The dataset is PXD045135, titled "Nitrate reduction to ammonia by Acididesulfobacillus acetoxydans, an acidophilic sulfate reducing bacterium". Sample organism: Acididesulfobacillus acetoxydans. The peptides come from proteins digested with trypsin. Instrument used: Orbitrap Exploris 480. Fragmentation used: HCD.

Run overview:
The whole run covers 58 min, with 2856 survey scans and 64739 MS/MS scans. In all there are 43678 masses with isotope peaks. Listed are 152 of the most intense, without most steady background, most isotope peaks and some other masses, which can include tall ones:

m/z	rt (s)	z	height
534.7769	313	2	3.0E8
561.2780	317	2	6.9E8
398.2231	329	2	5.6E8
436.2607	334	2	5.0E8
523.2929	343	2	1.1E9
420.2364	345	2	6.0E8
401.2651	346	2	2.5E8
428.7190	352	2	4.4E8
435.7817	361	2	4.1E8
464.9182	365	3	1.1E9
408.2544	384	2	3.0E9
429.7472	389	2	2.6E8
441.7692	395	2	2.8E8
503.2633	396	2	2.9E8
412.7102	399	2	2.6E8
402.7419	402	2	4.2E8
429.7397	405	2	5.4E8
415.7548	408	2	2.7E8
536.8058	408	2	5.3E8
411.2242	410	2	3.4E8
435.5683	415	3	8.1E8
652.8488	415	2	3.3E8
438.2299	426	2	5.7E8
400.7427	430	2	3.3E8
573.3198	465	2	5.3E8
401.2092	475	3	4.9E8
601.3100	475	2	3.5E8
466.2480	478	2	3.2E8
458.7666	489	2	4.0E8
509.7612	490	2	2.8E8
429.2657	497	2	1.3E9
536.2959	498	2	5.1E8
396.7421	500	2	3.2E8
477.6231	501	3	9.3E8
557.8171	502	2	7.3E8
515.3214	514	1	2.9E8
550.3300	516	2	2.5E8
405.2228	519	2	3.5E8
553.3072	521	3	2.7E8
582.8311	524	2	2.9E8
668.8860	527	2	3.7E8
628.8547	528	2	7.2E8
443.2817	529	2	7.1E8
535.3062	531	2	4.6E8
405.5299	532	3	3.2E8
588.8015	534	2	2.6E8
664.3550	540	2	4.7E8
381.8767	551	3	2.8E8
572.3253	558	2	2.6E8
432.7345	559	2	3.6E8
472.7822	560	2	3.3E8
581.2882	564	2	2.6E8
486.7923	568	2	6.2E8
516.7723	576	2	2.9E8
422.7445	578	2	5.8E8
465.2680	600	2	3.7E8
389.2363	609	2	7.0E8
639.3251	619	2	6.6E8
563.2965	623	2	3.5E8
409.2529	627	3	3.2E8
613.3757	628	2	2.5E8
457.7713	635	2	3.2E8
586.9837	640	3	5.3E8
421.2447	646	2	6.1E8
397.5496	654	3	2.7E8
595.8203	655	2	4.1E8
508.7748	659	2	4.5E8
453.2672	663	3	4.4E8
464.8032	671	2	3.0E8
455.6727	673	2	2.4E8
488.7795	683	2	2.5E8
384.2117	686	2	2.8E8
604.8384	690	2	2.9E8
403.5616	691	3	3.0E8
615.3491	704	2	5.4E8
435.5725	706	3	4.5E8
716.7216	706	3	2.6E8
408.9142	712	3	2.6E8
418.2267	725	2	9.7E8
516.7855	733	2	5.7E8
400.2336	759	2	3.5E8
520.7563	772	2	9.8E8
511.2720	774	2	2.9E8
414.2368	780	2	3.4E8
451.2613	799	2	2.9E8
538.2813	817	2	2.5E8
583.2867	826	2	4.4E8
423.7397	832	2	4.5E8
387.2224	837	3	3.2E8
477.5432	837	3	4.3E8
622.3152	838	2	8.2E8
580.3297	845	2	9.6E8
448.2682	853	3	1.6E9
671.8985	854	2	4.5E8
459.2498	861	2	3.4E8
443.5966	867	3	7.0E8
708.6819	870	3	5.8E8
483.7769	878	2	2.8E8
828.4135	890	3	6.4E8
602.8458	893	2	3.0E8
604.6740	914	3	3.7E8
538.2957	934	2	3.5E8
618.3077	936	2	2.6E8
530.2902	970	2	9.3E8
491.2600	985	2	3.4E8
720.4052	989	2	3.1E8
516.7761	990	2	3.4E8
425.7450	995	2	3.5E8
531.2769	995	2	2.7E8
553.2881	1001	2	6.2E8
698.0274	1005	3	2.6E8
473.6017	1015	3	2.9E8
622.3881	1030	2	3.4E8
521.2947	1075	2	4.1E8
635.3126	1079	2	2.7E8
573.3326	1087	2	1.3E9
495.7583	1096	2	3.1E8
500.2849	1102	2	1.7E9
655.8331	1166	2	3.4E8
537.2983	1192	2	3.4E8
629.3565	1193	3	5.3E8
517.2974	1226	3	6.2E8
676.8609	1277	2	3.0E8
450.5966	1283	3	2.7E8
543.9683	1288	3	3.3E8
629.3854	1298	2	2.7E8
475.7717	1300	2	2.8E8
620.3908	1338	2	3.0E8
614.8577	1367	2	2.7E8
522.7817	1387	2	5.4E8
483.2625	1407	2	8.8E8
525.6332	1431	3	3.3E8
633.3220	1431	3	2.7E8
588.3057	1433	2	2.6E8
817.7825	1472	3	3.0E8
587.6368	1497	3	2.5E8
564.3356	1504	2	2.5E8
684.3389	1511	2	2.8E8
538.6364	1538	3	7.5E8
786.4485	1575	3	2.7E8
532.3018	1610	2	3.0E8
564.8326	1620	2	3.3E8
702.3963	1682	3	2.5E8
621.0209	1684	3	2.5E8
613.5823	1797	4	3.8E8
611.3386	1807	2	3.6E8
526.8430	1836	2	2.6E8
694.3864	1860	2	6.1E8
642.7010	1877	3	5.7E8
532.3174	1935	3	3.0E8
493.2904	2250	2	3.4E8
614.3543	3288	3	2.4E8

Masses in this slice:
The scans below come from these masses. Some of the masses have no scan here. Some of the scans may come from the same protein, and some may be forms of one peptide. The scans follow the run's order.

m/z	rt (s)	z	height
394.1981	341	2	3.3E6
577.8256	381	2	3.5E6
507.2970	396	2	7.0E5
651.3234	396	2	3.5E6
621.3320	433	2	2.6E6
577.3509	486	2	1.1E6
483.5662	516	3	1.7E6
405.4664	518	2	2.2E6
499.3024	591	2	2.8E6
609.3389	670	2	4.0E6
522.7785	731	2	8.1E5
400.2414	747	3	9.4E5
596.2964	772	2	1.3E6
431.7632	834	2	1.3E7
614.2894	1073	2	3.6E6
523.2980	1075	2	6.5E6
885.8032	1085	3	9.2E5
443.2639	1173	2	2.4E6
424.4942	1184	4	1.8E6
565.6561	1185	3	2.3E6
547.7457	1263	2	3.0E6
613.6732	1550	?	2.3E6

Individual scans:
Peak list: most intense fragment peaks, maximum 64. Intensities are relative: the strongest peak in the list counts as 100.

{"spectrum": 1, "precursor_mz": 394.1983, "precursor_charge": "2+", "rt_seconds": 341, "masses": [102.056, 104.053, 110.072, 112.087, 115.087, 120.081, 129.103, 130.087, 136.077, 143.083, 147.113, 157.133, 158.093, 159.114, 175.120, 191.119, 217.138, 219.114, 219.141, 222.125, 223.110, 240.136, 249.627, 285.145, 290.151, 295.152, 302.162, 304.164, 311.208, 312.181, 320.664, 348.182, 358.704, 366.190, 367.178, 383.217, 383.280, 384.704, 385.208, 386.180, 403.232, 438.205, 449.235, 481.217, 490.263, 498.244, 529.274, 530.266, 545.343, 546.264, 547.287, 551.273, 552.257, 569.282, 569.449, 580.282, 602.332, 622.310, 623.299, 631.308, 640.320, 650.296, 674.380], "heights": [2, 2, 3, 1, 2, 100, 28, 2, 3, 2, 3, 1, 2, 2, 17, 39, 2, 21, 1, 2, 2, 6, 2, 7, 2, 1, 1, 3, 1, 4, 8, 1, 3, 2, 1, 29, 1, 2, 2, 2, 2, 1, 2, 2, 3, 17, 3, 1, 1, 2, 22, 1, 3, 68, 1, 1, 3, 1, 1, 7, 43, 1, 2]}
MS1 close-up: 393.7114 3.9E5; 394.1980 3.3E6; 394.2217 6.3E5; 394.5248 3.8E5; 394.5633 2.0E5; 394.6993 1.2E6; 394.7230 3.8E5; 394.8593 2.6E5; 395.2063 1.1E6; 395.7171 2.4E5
Possible sequences:
* FAADAHR (99%)
Labelled peaks:
imm(F): 120.081
y5: 569.282
y6: 640.320
a2: 191.119
y3: 383.217
b2: 219.114
y4: 498.244
y1: 175.120
y6²⁺: 320.664
y5²⁺: 285.145
y2: 312.181
y5-NH3: 552.257
imm(H): 110.072
y3-NH3: 366.190
int(AA-CO): 115.087
y4-NH3: 481.217
int(AA): 143.083
y1-NH3: 158.093
b3: 290.151
y4²⁺: 249.627
y6-H2O: 622.310
y2-NH3: 295.152
imm(R-NH3): 112.087
y5-H2O: 551.273
y6-NH3: 623.299

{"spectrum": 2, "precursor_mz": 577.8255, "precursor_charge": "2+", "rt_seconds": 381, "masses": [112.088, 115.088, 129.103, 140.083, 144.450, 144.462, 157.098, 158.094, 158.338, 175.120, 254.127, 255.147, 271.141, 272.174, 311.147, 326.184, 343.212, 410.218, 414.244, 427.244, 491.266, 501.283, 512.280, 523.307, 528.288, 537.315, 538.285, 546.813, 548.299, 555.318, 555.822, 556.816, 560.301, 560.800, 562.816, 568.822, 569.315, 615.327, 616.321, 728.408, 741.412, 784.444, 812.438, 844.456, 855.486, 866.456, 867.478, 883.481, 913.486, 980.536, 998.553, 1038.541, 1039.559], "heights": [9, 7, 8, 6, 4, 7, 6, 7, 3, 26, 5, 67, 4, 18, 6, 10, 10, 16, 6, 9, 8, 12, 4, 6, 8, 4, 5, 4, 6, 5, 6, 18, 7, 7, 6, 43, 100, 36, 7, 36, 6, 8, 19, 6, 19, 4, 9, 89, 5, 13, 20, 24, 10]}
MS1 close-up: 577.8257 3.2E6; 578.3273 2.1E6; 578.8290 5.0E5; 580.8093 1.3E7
Possible sequences:
* VGNRINSAAPR (99%)
Labelled peaks:
parent-NH3²⁺: 569.315
b9: 883.481
y2-NH3: 255.147
parent-H2O²⁺: 568.822
y6: 615.327
y7: 728.408
y1: 175.120
y10-NH3: 1038.541
y9: 998.553
a9: 855.486
b8: 812.438
y2: 272.174
b4-NH3: 410.218
b10: 980.536
y5: 501.283
y3: 343.212
y3-NH3: 326.184
b4: 427.244
y8-NH3: 867.478
imm(R-NH3): 112.088
a8: 784.444
y10²⁺: 528.288
a2: 129.103
y9-NH3²⁺: 491.266
y1-NH3: 158.094
b5-NH3: 523.307
b2: 157.098
b7: 741.412
y4: 414.244
b3: 271.141
b9-NH3: 866.456

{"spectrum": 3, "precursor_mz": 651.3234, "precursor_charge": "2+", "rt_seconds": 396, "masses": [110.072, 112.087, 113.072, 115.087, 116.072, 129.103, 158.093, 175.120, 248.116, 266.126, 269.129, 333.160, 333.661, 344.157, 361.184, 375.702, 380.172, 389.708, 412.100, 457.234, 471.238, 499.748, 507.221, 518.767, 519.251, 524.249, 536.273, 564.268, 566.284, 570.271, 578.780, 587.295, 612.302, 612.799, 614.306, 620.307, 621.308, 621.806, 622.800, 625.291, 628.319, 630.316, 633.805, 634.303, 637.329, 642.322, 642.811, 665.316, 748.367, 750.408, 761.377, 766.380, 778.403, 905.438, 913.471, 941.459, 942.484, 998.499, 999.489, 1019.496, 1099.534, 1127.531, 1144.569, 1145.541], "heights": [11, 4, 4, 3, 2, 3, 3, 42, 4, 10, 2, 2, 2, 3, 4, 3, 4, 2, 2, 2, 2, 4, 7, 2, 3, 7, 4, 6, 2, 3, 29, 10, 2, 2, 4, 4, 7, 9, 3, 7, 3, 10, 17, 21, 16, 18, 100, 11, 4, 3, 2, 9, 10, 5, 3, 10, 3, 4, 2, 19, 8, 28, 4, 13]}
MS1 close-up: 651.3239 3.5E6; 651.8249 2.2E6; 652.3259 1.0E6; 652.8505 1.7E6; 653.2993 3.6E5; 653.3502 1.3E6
Possible sequences:
* GAHNREIYGER (99%)
Labelled peaks:
parent-NH3²⁺: 642.811
y1: 175.120
y9-NH3²⁺: 578.780
b10: 1127.531
y8-NH3: 1019.496
parent-H2O²⁺: 642.322
y5: 637.329
imm(H): 110.072
b6: 665.316
b7: 778.403
b8: 941.459
b3: 266.126
y9²⁺: 587.295
y6: 766.380
a10: 1099.534
y4: 524.249
y4-NH3: 507.221
b10²⁺: 564.268
y7-NH3: 905.438
imm(R-NH3): 112.087
b5: 536.273
b3-H2O: 248.116
y10-NH3²⁺: 614.306
b9²⁺: 499.748
y3: 361.184
b9: 998.499
b4: 380.172
y5-NH3: 620.307
y6-H2O: 748.367
y3-NH3: 344.157
b5-NH3: 519.251
a8: 913.471
a7: 750.408
y1-NH3: 158.093
b7-NH3: 761.377
y8²⁺: 518.767
b6²⁺: 333.160
b8²⁺: 471.238
b7²⁺: 389.708

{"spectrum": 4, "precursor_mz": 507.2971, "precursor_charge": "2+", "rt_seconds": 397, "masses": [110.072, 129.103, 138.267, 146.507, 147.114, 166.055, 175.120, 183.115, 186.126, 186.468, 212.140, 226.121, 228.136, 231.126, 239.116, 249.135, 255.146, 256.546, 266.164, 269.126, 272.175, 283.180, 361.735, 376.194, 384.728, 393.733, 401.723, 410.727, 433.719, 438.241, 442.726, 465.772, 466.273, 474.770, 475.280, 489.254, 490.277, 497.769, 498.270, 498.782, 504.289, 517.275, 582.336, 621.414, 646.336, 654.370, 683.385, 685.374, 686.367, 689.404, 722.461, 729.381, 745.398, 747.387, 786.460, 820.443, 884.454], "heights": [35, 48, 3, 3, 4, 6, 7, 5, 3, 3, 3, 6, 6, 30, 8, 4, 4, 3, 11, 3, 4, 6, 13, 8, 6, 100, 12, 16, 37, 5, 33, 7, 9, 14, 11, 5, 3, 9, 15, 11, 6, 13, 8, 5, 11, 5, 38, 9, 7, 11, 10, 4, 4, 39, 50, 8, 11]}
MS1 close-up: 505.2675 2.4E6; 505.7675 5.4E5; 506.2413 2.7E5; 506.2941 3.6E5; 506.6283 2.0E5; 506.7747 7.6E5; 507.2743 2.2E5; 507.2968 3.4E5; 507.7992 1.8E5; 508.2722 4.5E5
Possible sequences:
* AGVPGKKPLM[Oxidation] (95%)
Labelled peaks:
y7²⁺: 393.733
y7: 786.460
y7-CH4SO²⁺: 361.735
y6: 689.404
parent-NH3²⁺: 498.782
y7-CH4SO: 722.461
y3: 376.194
int(PGK): 283.180
y1: 166.055
b3: 228.136
y4: 504.289
int(PGKKPL): 621.414

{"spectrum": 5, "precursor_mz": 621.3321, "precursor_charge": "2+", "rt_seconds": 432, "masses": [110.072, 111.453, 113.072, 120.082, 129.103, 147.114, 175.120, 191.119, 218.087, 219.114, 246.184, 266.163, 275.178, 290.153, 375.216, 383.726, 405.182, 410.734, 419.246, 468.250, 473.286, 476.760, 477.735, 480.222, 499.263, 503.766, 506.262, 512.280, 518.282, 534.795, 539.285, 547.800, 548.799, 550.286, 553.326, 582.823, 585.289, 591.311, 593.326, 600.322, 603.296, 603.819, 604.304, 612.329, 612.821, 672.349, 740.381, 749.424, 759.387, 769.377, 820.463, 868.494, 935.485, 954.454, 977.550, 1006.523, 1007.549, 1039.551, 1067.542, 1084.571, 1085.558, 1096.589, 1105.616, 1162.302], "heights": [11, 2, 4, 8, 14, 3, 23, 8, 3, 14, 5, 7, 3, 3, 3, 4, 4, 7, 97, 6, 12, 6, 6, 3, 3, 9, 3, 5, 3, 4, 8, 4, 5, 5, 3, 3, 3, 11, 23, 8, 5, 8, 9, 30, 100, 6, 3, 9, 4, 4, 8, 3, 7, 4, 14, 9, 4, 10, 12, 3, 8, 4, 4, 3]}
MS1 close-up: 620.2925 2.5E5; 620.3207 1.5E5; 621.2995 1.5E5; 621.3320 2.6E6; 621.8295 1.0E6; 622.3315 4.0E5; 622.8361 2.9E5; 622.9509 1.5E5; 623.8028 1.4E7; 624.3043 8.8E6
Compared with scan 1, this peptide measures about 454.27 Da heavier. Shared peaks include scan 1's b2, b3 and y1. Moved by the same mass, divided by the ion's charge: that scan's y4²⁺ to 476.760 (y8²⁺ here), y5²⁺ to 512.280 (y9²⁺ here), y6²⁺ to 547.800 (y10²⁺ here).
Possible sequences:
* FAADAHRGQLR (99%)
Labelled peaks:
parent-NH3²⁺: 612.821
y7²⁺: 419.246
parent-H2O²⁺: 612.329
y1: 175.120
b2: 219.114
y4: 473.286
b10: 1067.542
imm(H): 110.072
a10: 1039.551
y9-NH3: 1006.523
y9-NH3²⁺: 503.766
y6-NH3: 749.424
imm(F): 120.082
y7-NH3: 820.463
y10-NH3²⁺: 539.285
a2: 191.119
y7-NH3²⁺: 410.734
y8-NH3: 935.485
y8-NH3²⁺: 468.250
y8²⁺: 476.760
b9²⁺: 477.735
y9²⁺: 512.280
y10²⁺: 547.800
b9: 954.454
y6²⁺: 383.726
b7: 769.377
b4: 405.182
b3: 290.153
y6-NH3²⁺: 375.216

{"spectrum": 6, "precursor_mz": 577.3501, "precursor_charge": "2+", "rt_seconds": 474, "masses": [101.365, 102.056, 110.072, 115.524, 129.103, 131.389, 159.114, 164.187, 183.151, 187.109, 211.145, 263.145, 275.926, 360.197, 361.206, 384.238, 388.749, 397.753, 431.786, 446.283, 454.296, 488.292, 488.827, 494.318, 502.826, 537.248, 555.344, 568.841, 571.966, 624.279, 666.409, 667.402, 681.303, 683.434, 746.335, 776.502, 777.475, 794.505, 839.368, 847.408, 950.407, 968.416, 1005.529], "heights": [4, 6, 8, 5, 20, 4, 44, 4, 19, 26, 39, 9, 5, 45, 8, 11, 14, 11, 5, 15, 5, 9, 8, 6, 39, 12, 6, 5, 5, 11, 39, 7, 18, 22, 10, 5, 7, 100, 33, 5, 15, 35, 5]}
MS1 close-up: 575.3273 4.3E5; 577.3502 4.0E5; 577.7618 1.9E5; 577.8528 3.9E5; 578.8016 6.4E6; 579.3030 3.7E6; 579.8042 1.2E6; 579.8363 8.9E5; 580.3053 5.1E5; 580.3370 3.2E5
Possible sequences:
* RAGVPGKKPLM (99%)
Labelled peaks:
b8: 794.505
y3: 360.197
int(PL): 211.145
b10²⁺: 502.826
b7: 666.409
int(PL-CO): 183.151
b9²⁺: 446.283
b8-H2O²⁺: 388.749
b8²⁺: 397.753
b4: 384.238
y2: 263.145
y4: 488.292
b8-NH3: 777.475
b8-H2O: 776.502
parent-NH3²⁺: 568.841
Apparently also in the isolation window: SVEGTGSSSMGR (2+), giving b2 187.109, y5 537.248, y6 624.279, y7 681.303, y9 839.368, y10 968.416

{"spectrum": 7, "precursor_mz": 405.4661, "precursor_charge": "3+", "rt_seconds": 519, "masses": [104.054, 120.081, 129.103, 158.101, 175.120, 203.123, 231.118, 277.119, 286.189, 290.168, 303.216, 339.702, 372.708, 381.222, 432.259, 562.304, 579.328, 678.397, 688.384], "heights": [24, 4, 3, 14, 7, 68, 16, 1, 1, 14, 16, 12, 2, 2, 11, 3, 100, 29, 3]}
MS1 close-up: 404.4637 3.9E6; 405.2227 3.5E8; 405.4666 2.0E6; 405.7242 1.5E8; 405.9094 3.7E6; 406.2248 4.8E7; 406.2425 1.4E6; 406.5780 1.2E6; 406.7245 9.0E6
Possible sequences: not identified

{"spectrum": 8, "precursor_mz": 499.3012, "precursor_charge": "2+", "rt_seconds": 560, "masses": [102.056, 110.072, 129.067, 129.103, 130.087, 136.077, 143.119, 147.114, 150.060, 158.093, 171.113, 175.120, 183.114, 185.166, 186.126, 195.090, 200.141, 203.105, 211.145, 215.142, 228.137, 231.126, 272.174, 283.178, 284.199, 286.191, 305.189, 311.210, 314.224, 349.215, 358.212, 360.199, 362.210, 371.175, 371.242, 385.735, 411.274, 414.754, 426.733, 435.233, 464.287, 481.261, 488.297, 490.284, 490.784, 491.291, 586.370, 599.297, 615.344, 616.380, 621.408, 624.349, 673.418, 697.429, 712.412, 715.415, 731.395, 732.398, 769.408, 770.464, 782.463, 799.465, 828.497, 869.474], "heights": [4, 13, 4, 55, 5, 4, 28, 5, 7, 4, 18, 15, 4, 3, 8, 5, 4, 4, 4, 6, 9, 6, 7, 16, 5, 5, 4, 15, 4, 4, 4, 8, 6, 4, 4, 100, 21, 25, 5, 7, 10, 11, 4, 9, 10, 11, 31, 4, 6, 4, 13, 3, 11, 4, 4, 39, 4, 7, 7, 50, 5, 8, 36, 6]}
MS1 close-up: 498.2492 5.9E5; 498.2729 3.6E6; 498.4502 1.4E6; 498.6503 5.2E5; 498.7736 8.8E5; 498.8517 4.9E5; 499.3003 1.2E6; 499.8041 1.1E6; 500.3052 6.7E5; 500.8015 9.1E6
Compared with scan 4, the neutral mass is about 15.99 Da lighter. The peaks in common include that scan's b3. Shifted by that mass: scan 4's y1 to 150.060, y3 to 360.199, y4 to 488.297, y6 to 673.418, y7 to 770.464.
Possible sequences:
* AGVPGKKPLM (99%)
Labelled peaks:
y7²⁺: 385.735
y7: 770.464
int(PGKK): 411.274
int(PGK): 283.178
y6: 673.418
parent-NH3²⁺: 490.784
b3: 228.137
parent-H2O²⁺: 490.284
y3: 360.199
y1: 150.060
b2: 129.067
a3: 200.141
int(GKK): 314.224
y4: 488.297
y5: 616.380

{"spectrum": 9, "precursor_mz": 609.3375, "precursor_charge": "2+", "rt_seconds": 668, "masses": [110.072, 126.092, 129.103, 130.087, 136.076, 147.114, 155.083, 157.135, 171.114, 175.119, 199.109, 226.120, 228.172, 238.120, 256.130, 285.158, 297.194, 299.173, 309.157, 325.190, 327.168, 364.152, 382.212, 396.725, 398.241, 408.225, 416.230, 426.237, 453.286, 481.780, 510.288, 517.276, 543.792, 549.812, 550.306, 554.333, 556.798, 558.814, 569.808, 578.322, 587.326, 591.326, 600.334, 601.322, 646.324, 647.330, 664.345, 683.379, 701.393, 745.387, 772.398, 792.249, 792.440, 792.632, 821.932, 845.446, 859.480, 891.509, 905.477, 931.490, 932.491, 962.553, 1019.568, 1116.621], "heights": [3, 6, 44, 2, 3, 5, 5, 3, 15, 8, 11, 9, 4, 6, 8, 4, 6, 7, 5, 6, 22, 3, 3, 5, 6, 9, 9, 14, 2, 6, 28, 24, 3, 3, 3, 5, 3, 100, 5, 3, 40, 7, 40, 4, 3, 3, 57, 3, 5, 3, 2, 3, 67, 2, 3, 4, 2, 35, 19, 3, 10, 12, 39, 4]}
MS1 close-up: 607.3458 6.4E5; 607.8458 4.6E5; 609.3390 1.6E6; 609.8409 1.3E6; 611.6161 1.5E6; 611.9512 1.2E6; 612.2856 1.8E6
Possible sequences:
* TPGAVKFTGPSR (99%)
Labelled peaks:
y11²⁺: 558.814
y7: 792.440
y6: 664.345
parent-H2O²⁺: 600.334
y10: 1019.568
y8: 891.509
y10²⁺: 510.288
y5: 517.276
b4: 327.168
a2: 171.114
b5: 426.237
y9: 962.553
b2: 199.109
y4: 416.230
b5-H2O: 408.225
int(PGA): 226.120
b3: 256.130
y1: 175.119
a4: 299.173
y9²⁺: 481.780
int(PGAV): 325.190
a5: 398.241
b3-H2O: 238.120
y7²⁺: 396.725
b6: 554.333
int(PG): 155.083
b4-H2O: 309.157
y11: 1116.621
int(VK): 228.172
y11-NH3²⁺: 550.306
y11-H2O²⁺: 549.812
int(PGAVK): 453.286

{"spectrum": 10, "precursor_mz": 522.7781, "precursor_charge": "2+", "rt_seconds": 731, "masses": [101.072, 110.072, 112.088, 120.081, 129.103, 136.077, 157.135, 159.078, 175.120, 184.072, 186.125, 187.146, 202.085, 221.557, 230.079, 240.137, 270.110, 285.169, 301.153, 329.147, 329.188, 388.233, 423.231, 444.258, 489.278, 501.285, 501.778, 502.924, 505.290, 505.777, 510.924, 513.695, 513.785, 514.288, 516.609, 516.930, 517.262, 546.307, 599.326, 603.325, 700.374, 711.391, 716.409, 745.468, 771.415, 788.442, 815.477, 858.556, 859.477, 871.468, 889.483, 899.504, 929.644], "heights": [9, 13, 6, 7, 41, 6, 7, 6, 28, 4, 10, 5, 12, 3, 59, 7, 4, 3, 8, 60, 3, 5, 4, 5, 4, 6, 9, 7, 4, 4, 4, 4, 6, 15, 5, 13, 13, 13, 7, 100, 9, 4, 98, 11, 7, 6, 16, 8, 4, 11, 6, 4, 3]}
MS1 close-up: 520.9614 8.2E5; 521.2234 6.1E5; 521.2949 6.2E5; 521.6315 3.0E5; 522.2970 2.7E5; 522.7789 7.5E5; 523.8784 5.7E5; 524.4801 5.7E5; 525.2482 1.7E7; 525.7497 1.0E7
Possible sequences:
* NDVIGGTVGGR (99%)
Labelled peaks:
y7: 603.325
y8: 716.409
b3: 329.147
b2: 230.079
y1: 175.120
y9: 815.477
y6: 546.307
a2: 202.085
a3: 301.153
imm(R-NH3): 112.088
int(GT): 159.078
y4: 388.233
y5: 489.278

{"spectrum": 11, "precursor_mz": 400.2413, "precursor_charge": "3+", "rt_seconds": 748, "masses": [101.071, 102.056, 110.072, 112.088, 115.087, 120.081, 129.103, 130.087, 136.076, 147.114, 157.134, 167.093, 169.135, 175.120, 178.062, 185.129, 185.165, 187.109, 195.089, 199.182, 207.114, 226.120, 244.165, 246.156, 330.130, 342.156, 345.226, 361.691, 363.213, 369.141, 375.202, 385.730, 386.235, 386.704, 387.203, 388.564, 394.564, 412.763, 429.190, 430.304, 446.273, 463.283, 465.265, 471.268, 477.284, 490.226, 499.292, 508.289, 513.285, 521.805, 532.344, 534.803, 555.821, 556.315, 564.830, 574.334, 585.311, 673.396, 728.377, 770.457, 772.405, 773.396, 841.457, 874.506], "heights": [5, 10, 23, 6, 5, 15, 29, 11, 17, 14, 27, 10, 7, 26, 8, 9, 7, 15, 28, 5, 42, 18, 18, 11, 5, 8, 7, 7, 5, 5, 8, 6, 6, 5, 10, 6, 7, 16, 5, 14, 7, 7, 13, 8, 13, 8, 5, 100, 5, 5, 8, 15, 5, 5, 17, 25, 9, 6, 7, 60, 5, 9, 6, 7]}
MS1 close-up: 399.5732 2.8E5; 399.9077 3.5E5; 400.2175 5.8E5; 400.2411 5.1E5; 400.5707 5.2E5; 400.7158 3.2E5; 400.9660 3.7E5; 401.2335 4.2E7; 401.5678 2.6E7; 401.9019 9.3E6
Possible sequences:
* IRGLRLDEAR (90%)
Labelled peaks:
y1: 175.120
b7²⁺: 412.763
y9-NH3²⁺: 534.803
y8²⁺: 465.265
b8²⁺: 477.284
y2: 246.156
imm(E): 102.056
y5-H2O: 585.311
y4: 490.226
y3: 375.202
parent-NH3³⁺: 394.564
imm(R-NH3): 112.088

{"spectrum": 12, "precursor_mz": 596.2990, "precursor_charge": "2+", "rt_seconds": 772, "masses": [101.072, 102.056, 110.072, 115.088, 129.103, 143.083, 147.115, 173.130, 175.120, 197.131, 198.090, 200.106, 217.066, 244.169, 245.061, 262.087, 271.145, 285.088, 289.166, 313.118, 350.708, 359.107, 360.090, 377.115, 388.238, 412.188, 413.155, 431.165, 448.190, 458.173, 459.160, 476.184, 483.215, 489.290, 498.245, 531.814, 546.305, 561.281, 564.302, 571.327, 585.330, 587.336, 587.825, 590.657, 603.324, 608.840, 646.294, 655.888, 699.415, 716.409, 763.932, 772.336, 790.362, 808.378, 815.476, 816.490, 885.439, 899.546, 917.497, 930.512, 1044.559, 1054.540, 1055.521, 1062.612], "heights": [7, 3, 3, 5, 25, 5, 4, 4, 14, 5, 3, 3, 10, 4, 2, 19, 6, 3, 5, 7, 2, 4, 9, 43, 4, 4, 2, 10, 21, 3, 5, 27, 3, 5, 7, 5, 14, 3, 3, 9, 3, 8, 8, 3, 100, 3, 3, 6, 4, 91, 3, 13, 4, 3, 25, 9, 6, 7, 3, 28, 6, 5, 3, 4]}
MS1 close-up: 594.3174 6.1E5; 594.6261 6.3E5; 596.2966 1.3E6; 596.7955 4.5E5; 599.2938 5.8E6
Against scan 10, the neutral mass is about 147.04 Da heavier. The peaks in common include that scan's y1, y4, y5, y6, y7, y8 and y9. Moved by the same mass: scan 10's b2 to 377.115 (b3 here), b3 to 476.184 (b4 here).
Possible sequences:
* M[Oxidation]NDVIGGTVGGR (99%)
Labelled peaks:
y7: 603.324
y8: 716.409
b3: 377.115
y10: 930.512
b4: 476.184
y9: 815.476
a4: 448.190
b2: 262.087
y1: 175.120
y6: 546.305
b3-NH3: 360.090
b3-CH4SO: 313.118
y11: 1044.559
y5: 489.290
b4-NH3: 459.160
y3: 289.166
y4: 388.238
b3-H2O: 359.107
b4-CH4SO: 412.188
b2-CH4SO: 198.090
parent-CH4SO²⁺: 564.302
b4-H2O: 458.173
b6: 646.294
b2-NH3: 245.061

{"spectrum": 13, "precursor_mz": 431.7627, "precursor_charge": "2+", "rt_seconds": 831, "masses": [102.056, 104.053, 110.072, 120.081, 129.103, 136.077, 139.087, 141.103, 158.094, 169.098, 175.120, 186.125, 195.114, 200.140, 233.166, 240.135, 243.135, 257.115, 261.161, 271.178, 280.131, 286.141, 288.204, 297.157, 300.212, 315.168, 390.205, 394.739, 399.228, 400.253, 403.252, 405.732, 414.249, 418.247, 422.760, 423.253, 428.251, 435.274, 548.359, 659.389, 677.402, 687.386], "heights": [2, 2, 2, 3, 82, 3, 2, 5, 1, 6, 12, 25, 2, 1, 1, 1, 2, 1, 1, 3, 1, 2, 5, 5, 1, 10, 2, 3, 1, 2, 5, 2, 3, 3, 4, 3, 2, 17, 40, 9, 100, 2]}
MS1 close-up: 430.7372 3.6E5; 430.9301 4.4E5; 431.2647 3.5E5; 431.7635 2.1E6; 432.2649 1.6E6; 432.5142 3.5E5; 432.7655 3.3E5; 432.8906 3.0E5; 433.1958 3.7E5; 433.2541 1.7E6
Possible sequences:
* GKELFLR (99%)
Labelled peaks:
y5: 677.402
y4: 548.359
b2: 186.125
y3: 435.274
y1: 175.120
b3: 315.168
y5-H2O: 659.389
b2-NH3: 169.098
y6²⁺: 403.252
y2: 288.204
b3-H2O: 297.157
parent-H2O²⁺: 422.760
imm(F): 120.081
y2-NH3: 271.178
y3-NH3: 418.247
y6-NH3²⁺: 394.739
parent-NH3²⁺: 423.253
b4: 428.251
int(ELF): 390.205
imm(E): 102.056
int(EL): 243.135
y1-NH3: 158.094
int(LF): 261.161
int(LF-CO): 233.166

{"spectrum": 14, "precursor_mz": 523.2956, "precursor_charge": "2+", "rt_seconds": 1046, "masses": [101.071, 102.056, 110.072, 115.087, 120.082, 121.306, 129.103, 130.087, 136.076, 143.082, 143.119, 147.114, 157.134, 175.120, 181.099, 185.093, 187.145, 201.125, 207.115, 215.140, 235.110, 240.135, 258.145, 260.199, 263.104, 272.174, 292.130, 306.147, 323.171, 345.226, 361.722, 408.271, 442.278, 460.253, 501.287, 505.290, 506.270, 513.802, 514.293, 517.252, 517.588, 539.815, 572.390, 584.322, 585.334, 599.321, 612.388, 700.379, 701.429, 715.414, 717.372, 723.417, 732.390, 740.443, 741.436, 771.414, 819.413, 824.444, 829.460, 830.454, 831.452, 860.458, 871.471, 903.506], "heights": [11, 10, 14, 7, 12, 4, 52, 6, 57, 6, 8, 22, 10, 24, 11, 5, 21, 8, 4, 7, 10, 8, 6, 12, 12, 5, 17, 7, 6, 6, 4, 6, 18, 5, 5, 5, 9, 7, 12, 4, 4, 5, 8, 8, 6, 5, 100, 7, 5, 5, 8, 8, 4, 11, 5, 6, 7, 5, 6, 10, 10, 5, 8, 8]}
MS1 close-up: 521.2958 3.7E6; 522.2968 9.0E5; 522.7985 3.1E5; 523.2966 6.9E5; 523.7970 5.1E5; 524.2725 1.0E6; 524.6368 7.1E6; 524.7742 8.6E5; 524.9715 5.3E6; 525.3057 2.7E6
Possible sequences:
* AAYQPLLNR (95%)
Labelled peaks:
y5: 612.388
imm(Y): 136.076
y1: 175.120
parent-H2O²⁺: 514.293
y6: 740.443
imm(Q): 101.071
y6-NH3: 723.417
y7: 903.506
b8: 871.471
a2: 115.087
b3: 306.147
b2: 143.082

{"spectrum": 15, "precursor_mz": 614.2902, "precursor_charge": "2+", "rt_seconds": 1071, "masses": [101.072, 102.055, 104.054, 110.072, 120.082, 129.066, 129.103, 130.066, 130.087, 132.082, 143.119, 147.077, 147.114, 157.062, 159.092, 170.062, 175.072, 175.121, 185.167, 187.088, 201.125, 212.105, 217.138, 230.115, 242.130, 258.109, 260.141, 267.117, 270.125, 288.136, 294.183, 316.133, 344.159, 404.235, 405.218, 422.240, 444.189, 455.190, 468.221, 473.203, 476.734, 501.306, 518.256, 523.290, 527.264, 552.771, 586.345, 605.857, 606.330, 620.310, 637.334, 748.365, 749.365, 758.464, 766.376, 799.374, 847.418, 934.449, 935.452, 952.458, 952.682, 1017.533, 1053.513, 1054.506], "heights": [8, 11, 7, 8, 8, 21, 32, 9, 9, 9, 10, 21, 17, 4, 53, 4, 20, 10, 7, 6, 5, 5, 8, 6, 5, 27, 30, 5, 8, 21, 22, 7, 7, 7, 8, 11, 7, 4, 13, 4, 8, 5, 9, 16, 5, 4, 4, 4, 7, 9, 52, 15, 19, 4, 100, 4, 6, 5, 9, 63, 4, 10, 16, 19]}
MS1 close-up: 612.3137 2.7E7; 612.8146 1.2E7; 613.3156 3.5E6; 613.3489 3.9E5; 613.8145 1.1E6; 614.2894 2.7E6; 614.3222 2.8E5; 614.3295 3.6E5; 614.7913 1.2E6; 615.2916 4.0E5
Possible sequences:
* SSTWENTQFK (99%)
Labelled peaks:
y6: 766.376
y7: 952.458
imm(W): 159.092
y5: 637.334
y1-H2O: 129.103
int(TW-CO): 260.141
b3-H2O: 258.109
y2: 294.183
a2: 147.077
int(TW): 288.136
b2: 175.072
y1: 147.114
y4: 523.290
y8: 1053.513
y6-H2O: 748.365
y7-NH3²⁺: 468.221
imm(E): 102.055
y3: 422.240
y1-NH3: 130.087
y8-H2O²⁺: 518.256
y5-NH3: 620.310
y7²⁺: 476.734
y3-NH3: 405.218
imm(Q): 101.072
imm(F): 120.082
int(TW-H2O): 270.125
int(NTQ): 344.159
int(WE): 316.133
b4-H2O: 444.189
int(TQ): 230.115
y7-H2O: 934.449
int(TQ-H2O): 212.105
b2-H2O: 157.062
int(ENTQ): 473.203

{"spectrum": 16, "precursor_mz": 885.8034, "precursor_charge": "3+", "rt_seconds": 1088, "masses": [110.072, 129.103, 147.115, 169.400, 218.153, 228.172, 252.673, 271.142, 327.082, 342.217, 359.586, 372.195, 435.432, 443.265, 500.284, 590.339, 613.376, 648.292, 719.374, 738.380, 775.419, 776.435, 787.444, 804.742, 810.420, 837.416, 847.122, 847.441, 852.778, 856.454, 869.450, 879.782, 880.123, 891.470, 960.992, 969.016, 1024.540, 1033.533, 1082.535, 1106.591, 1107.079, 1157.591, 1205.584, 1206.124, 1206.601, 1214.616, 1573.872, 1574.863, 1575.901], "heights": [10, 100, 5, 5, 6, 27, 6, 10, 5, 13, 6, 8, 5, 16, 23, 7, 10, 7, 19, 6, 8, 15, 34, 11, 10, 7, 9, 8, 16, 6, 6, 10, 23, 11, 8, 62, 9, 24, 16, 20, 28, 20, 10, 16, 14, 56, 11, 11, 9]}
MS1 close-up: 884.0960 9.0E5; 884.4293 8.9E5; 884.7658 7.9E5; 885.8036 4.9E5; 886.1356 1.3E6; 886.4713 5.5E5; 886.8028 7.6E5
Possible sequences:
* VKNTFEPEHPGTVISKDYIGPQAK (99%)
Labelled peaks:
y1-H2O: 129.103
y18²⁺: 969.016
y22²⁺: 1214.616
y15²⁺: 787.444
b20²⁺: 1107.079
b2: 228.172
y19²⁺: 1033.533
parent-NH3³⁺: 880.123
y5: 500.284
y21²⁺: 1157.591
y10: 1106.591
b6: 719.374
y22-NH3²⁺: 1206.124
b4: 443.265
y23³⁺: 852.778
b9: 1082.535
y7: 776.435
b3: 342.217
y15 M+1: 1574.863
y8: 891.470
y15: 1573.872
y22-H2O²⁺: 1205.584
b15-NH3²⁺: 810.420
imm(H): 110.072
y6: 613.376
parent-H2O³⁺: 879.782
y19-H2O²⁺: 1024.540
y16-NH3²⁺: 847.441
b14²⁺: 775.419
b5: 590.339
y2: 218.153
y1: 147.115

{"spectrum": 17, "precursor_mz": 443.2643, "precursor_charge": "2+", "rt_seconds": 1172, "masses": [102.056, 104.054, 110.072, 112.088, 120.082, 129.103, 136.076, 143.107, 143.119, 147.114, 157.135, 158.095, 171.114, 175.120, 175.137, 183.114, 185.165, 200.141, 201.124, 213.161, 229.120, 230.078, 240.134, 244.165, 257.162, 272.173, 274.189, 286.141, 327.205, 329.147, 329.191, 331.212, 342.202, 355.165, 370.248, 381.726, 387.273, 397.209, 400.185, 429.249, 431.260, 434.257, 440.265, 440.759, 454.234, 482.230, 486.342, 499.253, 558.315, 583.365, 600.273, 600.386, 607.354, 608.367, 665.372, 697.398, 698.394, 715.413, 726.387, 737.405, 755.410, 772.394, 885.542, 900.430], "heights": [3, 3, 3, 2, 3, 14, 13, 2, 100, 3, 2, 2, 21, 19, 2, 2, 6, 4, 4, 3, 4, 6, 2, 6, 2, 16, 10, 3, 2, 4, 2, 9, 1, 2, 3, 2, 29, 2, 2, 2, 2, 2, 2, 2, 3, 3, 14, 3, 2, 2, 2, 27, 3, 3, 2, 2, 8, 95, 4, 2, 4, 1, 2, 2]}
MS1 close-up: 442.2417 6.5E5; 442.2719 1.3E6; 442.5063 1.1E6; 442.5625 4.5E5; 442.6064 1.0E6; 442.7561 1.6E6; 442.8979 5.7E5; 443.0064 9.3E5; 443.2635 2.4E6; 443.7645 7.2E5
Possible sequences:
* GIDNVLVR (99%)
Labelled peaks:
a2: 143.119
y6: 715.413
y3: 387.273
y5: 600.386
b2: 171.114
y1: 175.120
y4: 486.342
y2: 274.189
int(DN): 230.078
int(VL-CO): 185.165
int(ID-CO): 201.124
int(DNV): 329.147
int(ID): 229.120
b5-NH3: 482.230
b3: 286.141
int(VL): 213.161
y3-NH3: 370.248
b5: 499.253
y6-H2O: 697.398
b4: 400.185
y1-NH3: 158.095
parent-H2O²⁺: 434.257
int(NVL): 327.205
y2-NH3: 257.162
imm(R-NH3): 112.088
y5-NH3: 583.365

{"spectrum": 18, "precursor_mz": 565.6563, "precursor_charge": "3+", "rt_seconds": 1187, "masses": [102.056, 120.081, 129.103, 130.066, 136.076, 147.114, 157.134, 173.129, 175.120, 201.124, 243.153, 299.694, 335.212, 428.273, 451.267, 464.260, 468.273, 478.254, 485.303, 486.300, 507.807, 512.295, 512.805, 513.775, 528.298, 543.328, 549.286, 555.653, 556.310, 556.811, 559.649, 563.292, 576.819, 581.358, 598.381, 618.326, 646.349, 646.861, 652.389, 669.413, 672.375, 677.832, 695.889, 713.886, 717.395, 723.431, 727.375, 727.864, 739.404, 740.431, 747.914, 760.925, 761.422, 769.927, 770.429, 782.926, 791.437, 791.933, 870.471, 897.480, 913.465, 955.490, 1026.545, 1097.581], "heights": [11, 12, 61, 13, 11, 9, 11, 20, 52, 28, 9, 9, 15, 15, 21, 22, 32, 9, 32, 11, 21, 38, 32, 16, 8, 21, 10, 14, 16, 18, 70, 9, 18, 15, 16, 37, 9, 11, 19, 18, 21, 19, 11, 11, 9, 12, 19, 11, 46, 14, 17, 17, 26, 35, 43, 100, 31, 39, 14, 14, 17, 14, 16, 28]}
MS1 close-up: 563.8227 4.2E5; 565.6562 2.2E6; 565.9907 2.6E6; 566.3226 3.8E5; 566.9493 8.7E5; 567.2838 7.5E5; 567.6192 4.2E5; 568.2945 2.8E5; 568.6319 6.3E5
Possible sequences:
* ISSVREPWAAIGPRR (99%)
Labelled peaks:
y14-NH3²⁺: 782.926
parent-H2O³⁺: 559.649
y1: 175.120
y13-NH3²⁺: 739.404
y14²⁺ M+1: 791.933
y9²⁺: 512.295
y4-NH3: 468.273
y4: 485.303
y14²⁺: 791.437
b10: 1097.581
b2: 201.124
b14²⁺ M+1: 761.422
b5: 543.328
b6: 672.375
a2: 173.129
y6-NH3: 652.389
y6: 669.413
y10²⁺: 576.819
b14²⁺: 760.925
y13²⁺: 747.914
y5: 598.381
b9: 1026.545
b9²⁺: 513.775
y6²⁺: 335.212
y5-NH3: 581.358
y3: 428.273
b8: 955.490
y7-NH3: 723.431
y12-NH3²⁺: 695.889
imm(E): 102.056
b10²⁺: 549.286
b8²⁺: 478.254
y5²⁺: 299.694
y4²⁺: 243.153
y11-NH3²⁺: 646.349

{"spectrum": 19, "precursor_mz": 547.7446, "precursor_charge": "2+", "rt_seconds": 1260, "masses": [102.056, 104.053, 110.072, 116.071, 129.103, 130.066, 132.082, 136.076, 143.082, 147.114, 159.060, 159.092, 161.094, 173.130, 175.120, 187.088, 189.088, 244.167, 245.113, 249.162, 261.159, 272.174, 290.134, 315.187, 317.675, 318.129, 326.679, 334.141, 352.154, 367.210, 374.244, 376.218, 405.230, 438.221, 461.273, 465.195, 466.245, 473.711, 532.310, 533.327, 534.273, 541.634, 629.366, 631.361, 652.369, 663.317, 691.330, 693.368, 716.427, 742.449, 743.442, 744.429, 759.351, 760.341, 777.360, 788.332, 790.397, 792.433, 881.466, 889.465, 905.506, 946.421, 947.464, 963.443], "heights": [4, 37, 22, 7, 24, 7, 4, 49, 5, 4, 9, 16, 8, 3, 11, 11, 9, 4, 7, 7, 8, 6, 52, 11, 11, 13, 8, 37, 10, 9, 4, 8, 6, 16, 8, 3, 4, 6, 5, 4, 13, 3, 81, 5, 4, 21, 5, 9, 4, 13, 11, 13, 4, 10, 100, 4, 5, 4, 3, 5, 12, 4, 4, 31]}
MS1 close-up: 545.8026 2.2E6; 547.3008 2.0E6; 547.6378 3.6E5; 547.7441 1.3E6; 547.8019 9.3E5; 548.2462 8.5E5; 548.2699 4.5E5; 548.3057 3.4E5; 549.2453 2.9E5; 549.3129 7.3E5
Possible sequences:
* MWNEEMVR (99%)
Labelled peaks:
y6: 777.360
a2: 290.134
imm(M): 104.053
y7: 963.443
y5: 663.317
imm(W): 159.092
y4: 534.273
b2: 318.129
y1: 175.120
y6-NH3: 760.341
y7-NH3²⁺: 473.711
y3: 405.230
y7-NH3: 946.421
y6-H2O: 759.351
imm(E): 102.056
Apparently also in the isolation window: STYLPASLGGK (2+), giving y1 147.114, b2 189.088, y3 261.159, b3 352.154, y4 374.244, y5 461.273, y6 532.310, y7 629.366, y8 742.449

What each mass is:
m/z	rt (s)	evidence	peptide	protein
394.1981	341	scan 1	FAADAHR	GTP diphosphokinase (A0A8S0XXG4)
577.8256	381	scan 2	VGNRINSAAPR	CaiB/baiF CoA-transferase protein C7orf10 homolog (A0A8S0WFQ5)
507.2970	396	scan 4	AGVPGKKPLM[Oxidation]	rsmG
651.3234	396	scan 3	GAHNREIYGER	CaiB/baiF CoA-transferase protein C7orf10 homolog (A0A8S0WFQ5)
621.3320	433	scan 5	FAADAHRGQLR	GTP diphosphokinase (A0A8S0XXG4)
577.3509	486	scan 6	RAGVPGKKPLM	rsmG
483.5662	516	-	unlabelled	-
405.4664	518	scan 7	unlabelled	-
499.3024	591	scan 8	AGVPGKKPLM	rsmG
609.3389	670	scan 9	TPGAVKFTGPSR	CaiB/baiF CoA-transferase protein C7orf10 homolog (A0A8S0WFQ5)
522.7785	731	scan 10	NDVIGGTVGGR	Aldehyde oxidase and xanthine dehydrogenase, a/b hammerhead domain protein (A0A8S0W9Y3)
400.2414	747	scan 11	IRGLRLDEAR	Aldehyde oxidase and xanthine dehydrogenase, a/b hammerhead domain protein (A0A8S0W9Y3)
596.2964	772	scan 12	M[Oxidation]NDVIGGTVGGR	Aldehyde oxidase and xanthine dehydrogenase, a/b hammerhead domain protein (A0A8S0W9Y3)
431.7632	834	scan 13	GKELFLR	CaiB/baiF CoA-transferase protein C7orf10 homolog (A0A8S0WFQ5)
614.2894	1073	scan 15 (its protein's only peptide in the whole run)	SSTWENTQFK	Carbohydrate ABC transporter substrate-binding protein, CUT1 (A0A8S0Y4K7) (rests on one peptide)
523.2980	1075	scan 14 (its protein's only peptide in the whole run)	AAYQPLLNR	Branched-chain amino acid transport system / permease component (A0A8S0XBA1) (rests on one peptide)
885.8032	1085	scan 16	VKNTFEPEHPGTVISKDYIGPQAK	aspartate kinase (A0A8S0X623)
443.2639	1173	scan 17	GIDNVLVR	GTP diphosphokinase (A0A8S0XXG4)
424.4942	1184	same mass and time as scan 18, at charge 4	ISSVREPWAAIGPRR	pheA
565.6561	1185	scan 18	ISSVREPWAAIGPRR	pheA
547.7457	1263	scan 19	MWNEEMVR	rsmG
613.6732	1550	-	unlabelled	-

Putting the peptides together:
- Scans 1, 5 and 17: 3 peptides of GTP diphosphokinase (DEACI_2374, A0A8S0XXG4). These scans cover residues 28-38 and 579-586 of its 722 residues.
- Scans 2, 3, 9 and 13: 4 peptides of CaiB/baiF CoA-transferase protein C7orf10 homolog (DEACI_1916, A0A8S0WFQ5). These scans cover residues 80-86, 228-238 and 361-383 of its 400 residues.
- Scans 4, 6, 8 and 19: 3 peptides of Ribosomal RNA small subunit methyltransferase G (rsmG, A0A8S0Y1Q6). These scans cover residues 1-8 and 229-239 of its 239 residues.
- Scans 10, 11 and 12: 3 peptides of Aldehyde oxidase and xanthine dehydrogenase, a/b hammerhead domain protein (DEACI_0281, A0A8S0W9Y3). These scans cover residues 1-12 and 52-61 of its 425 residues.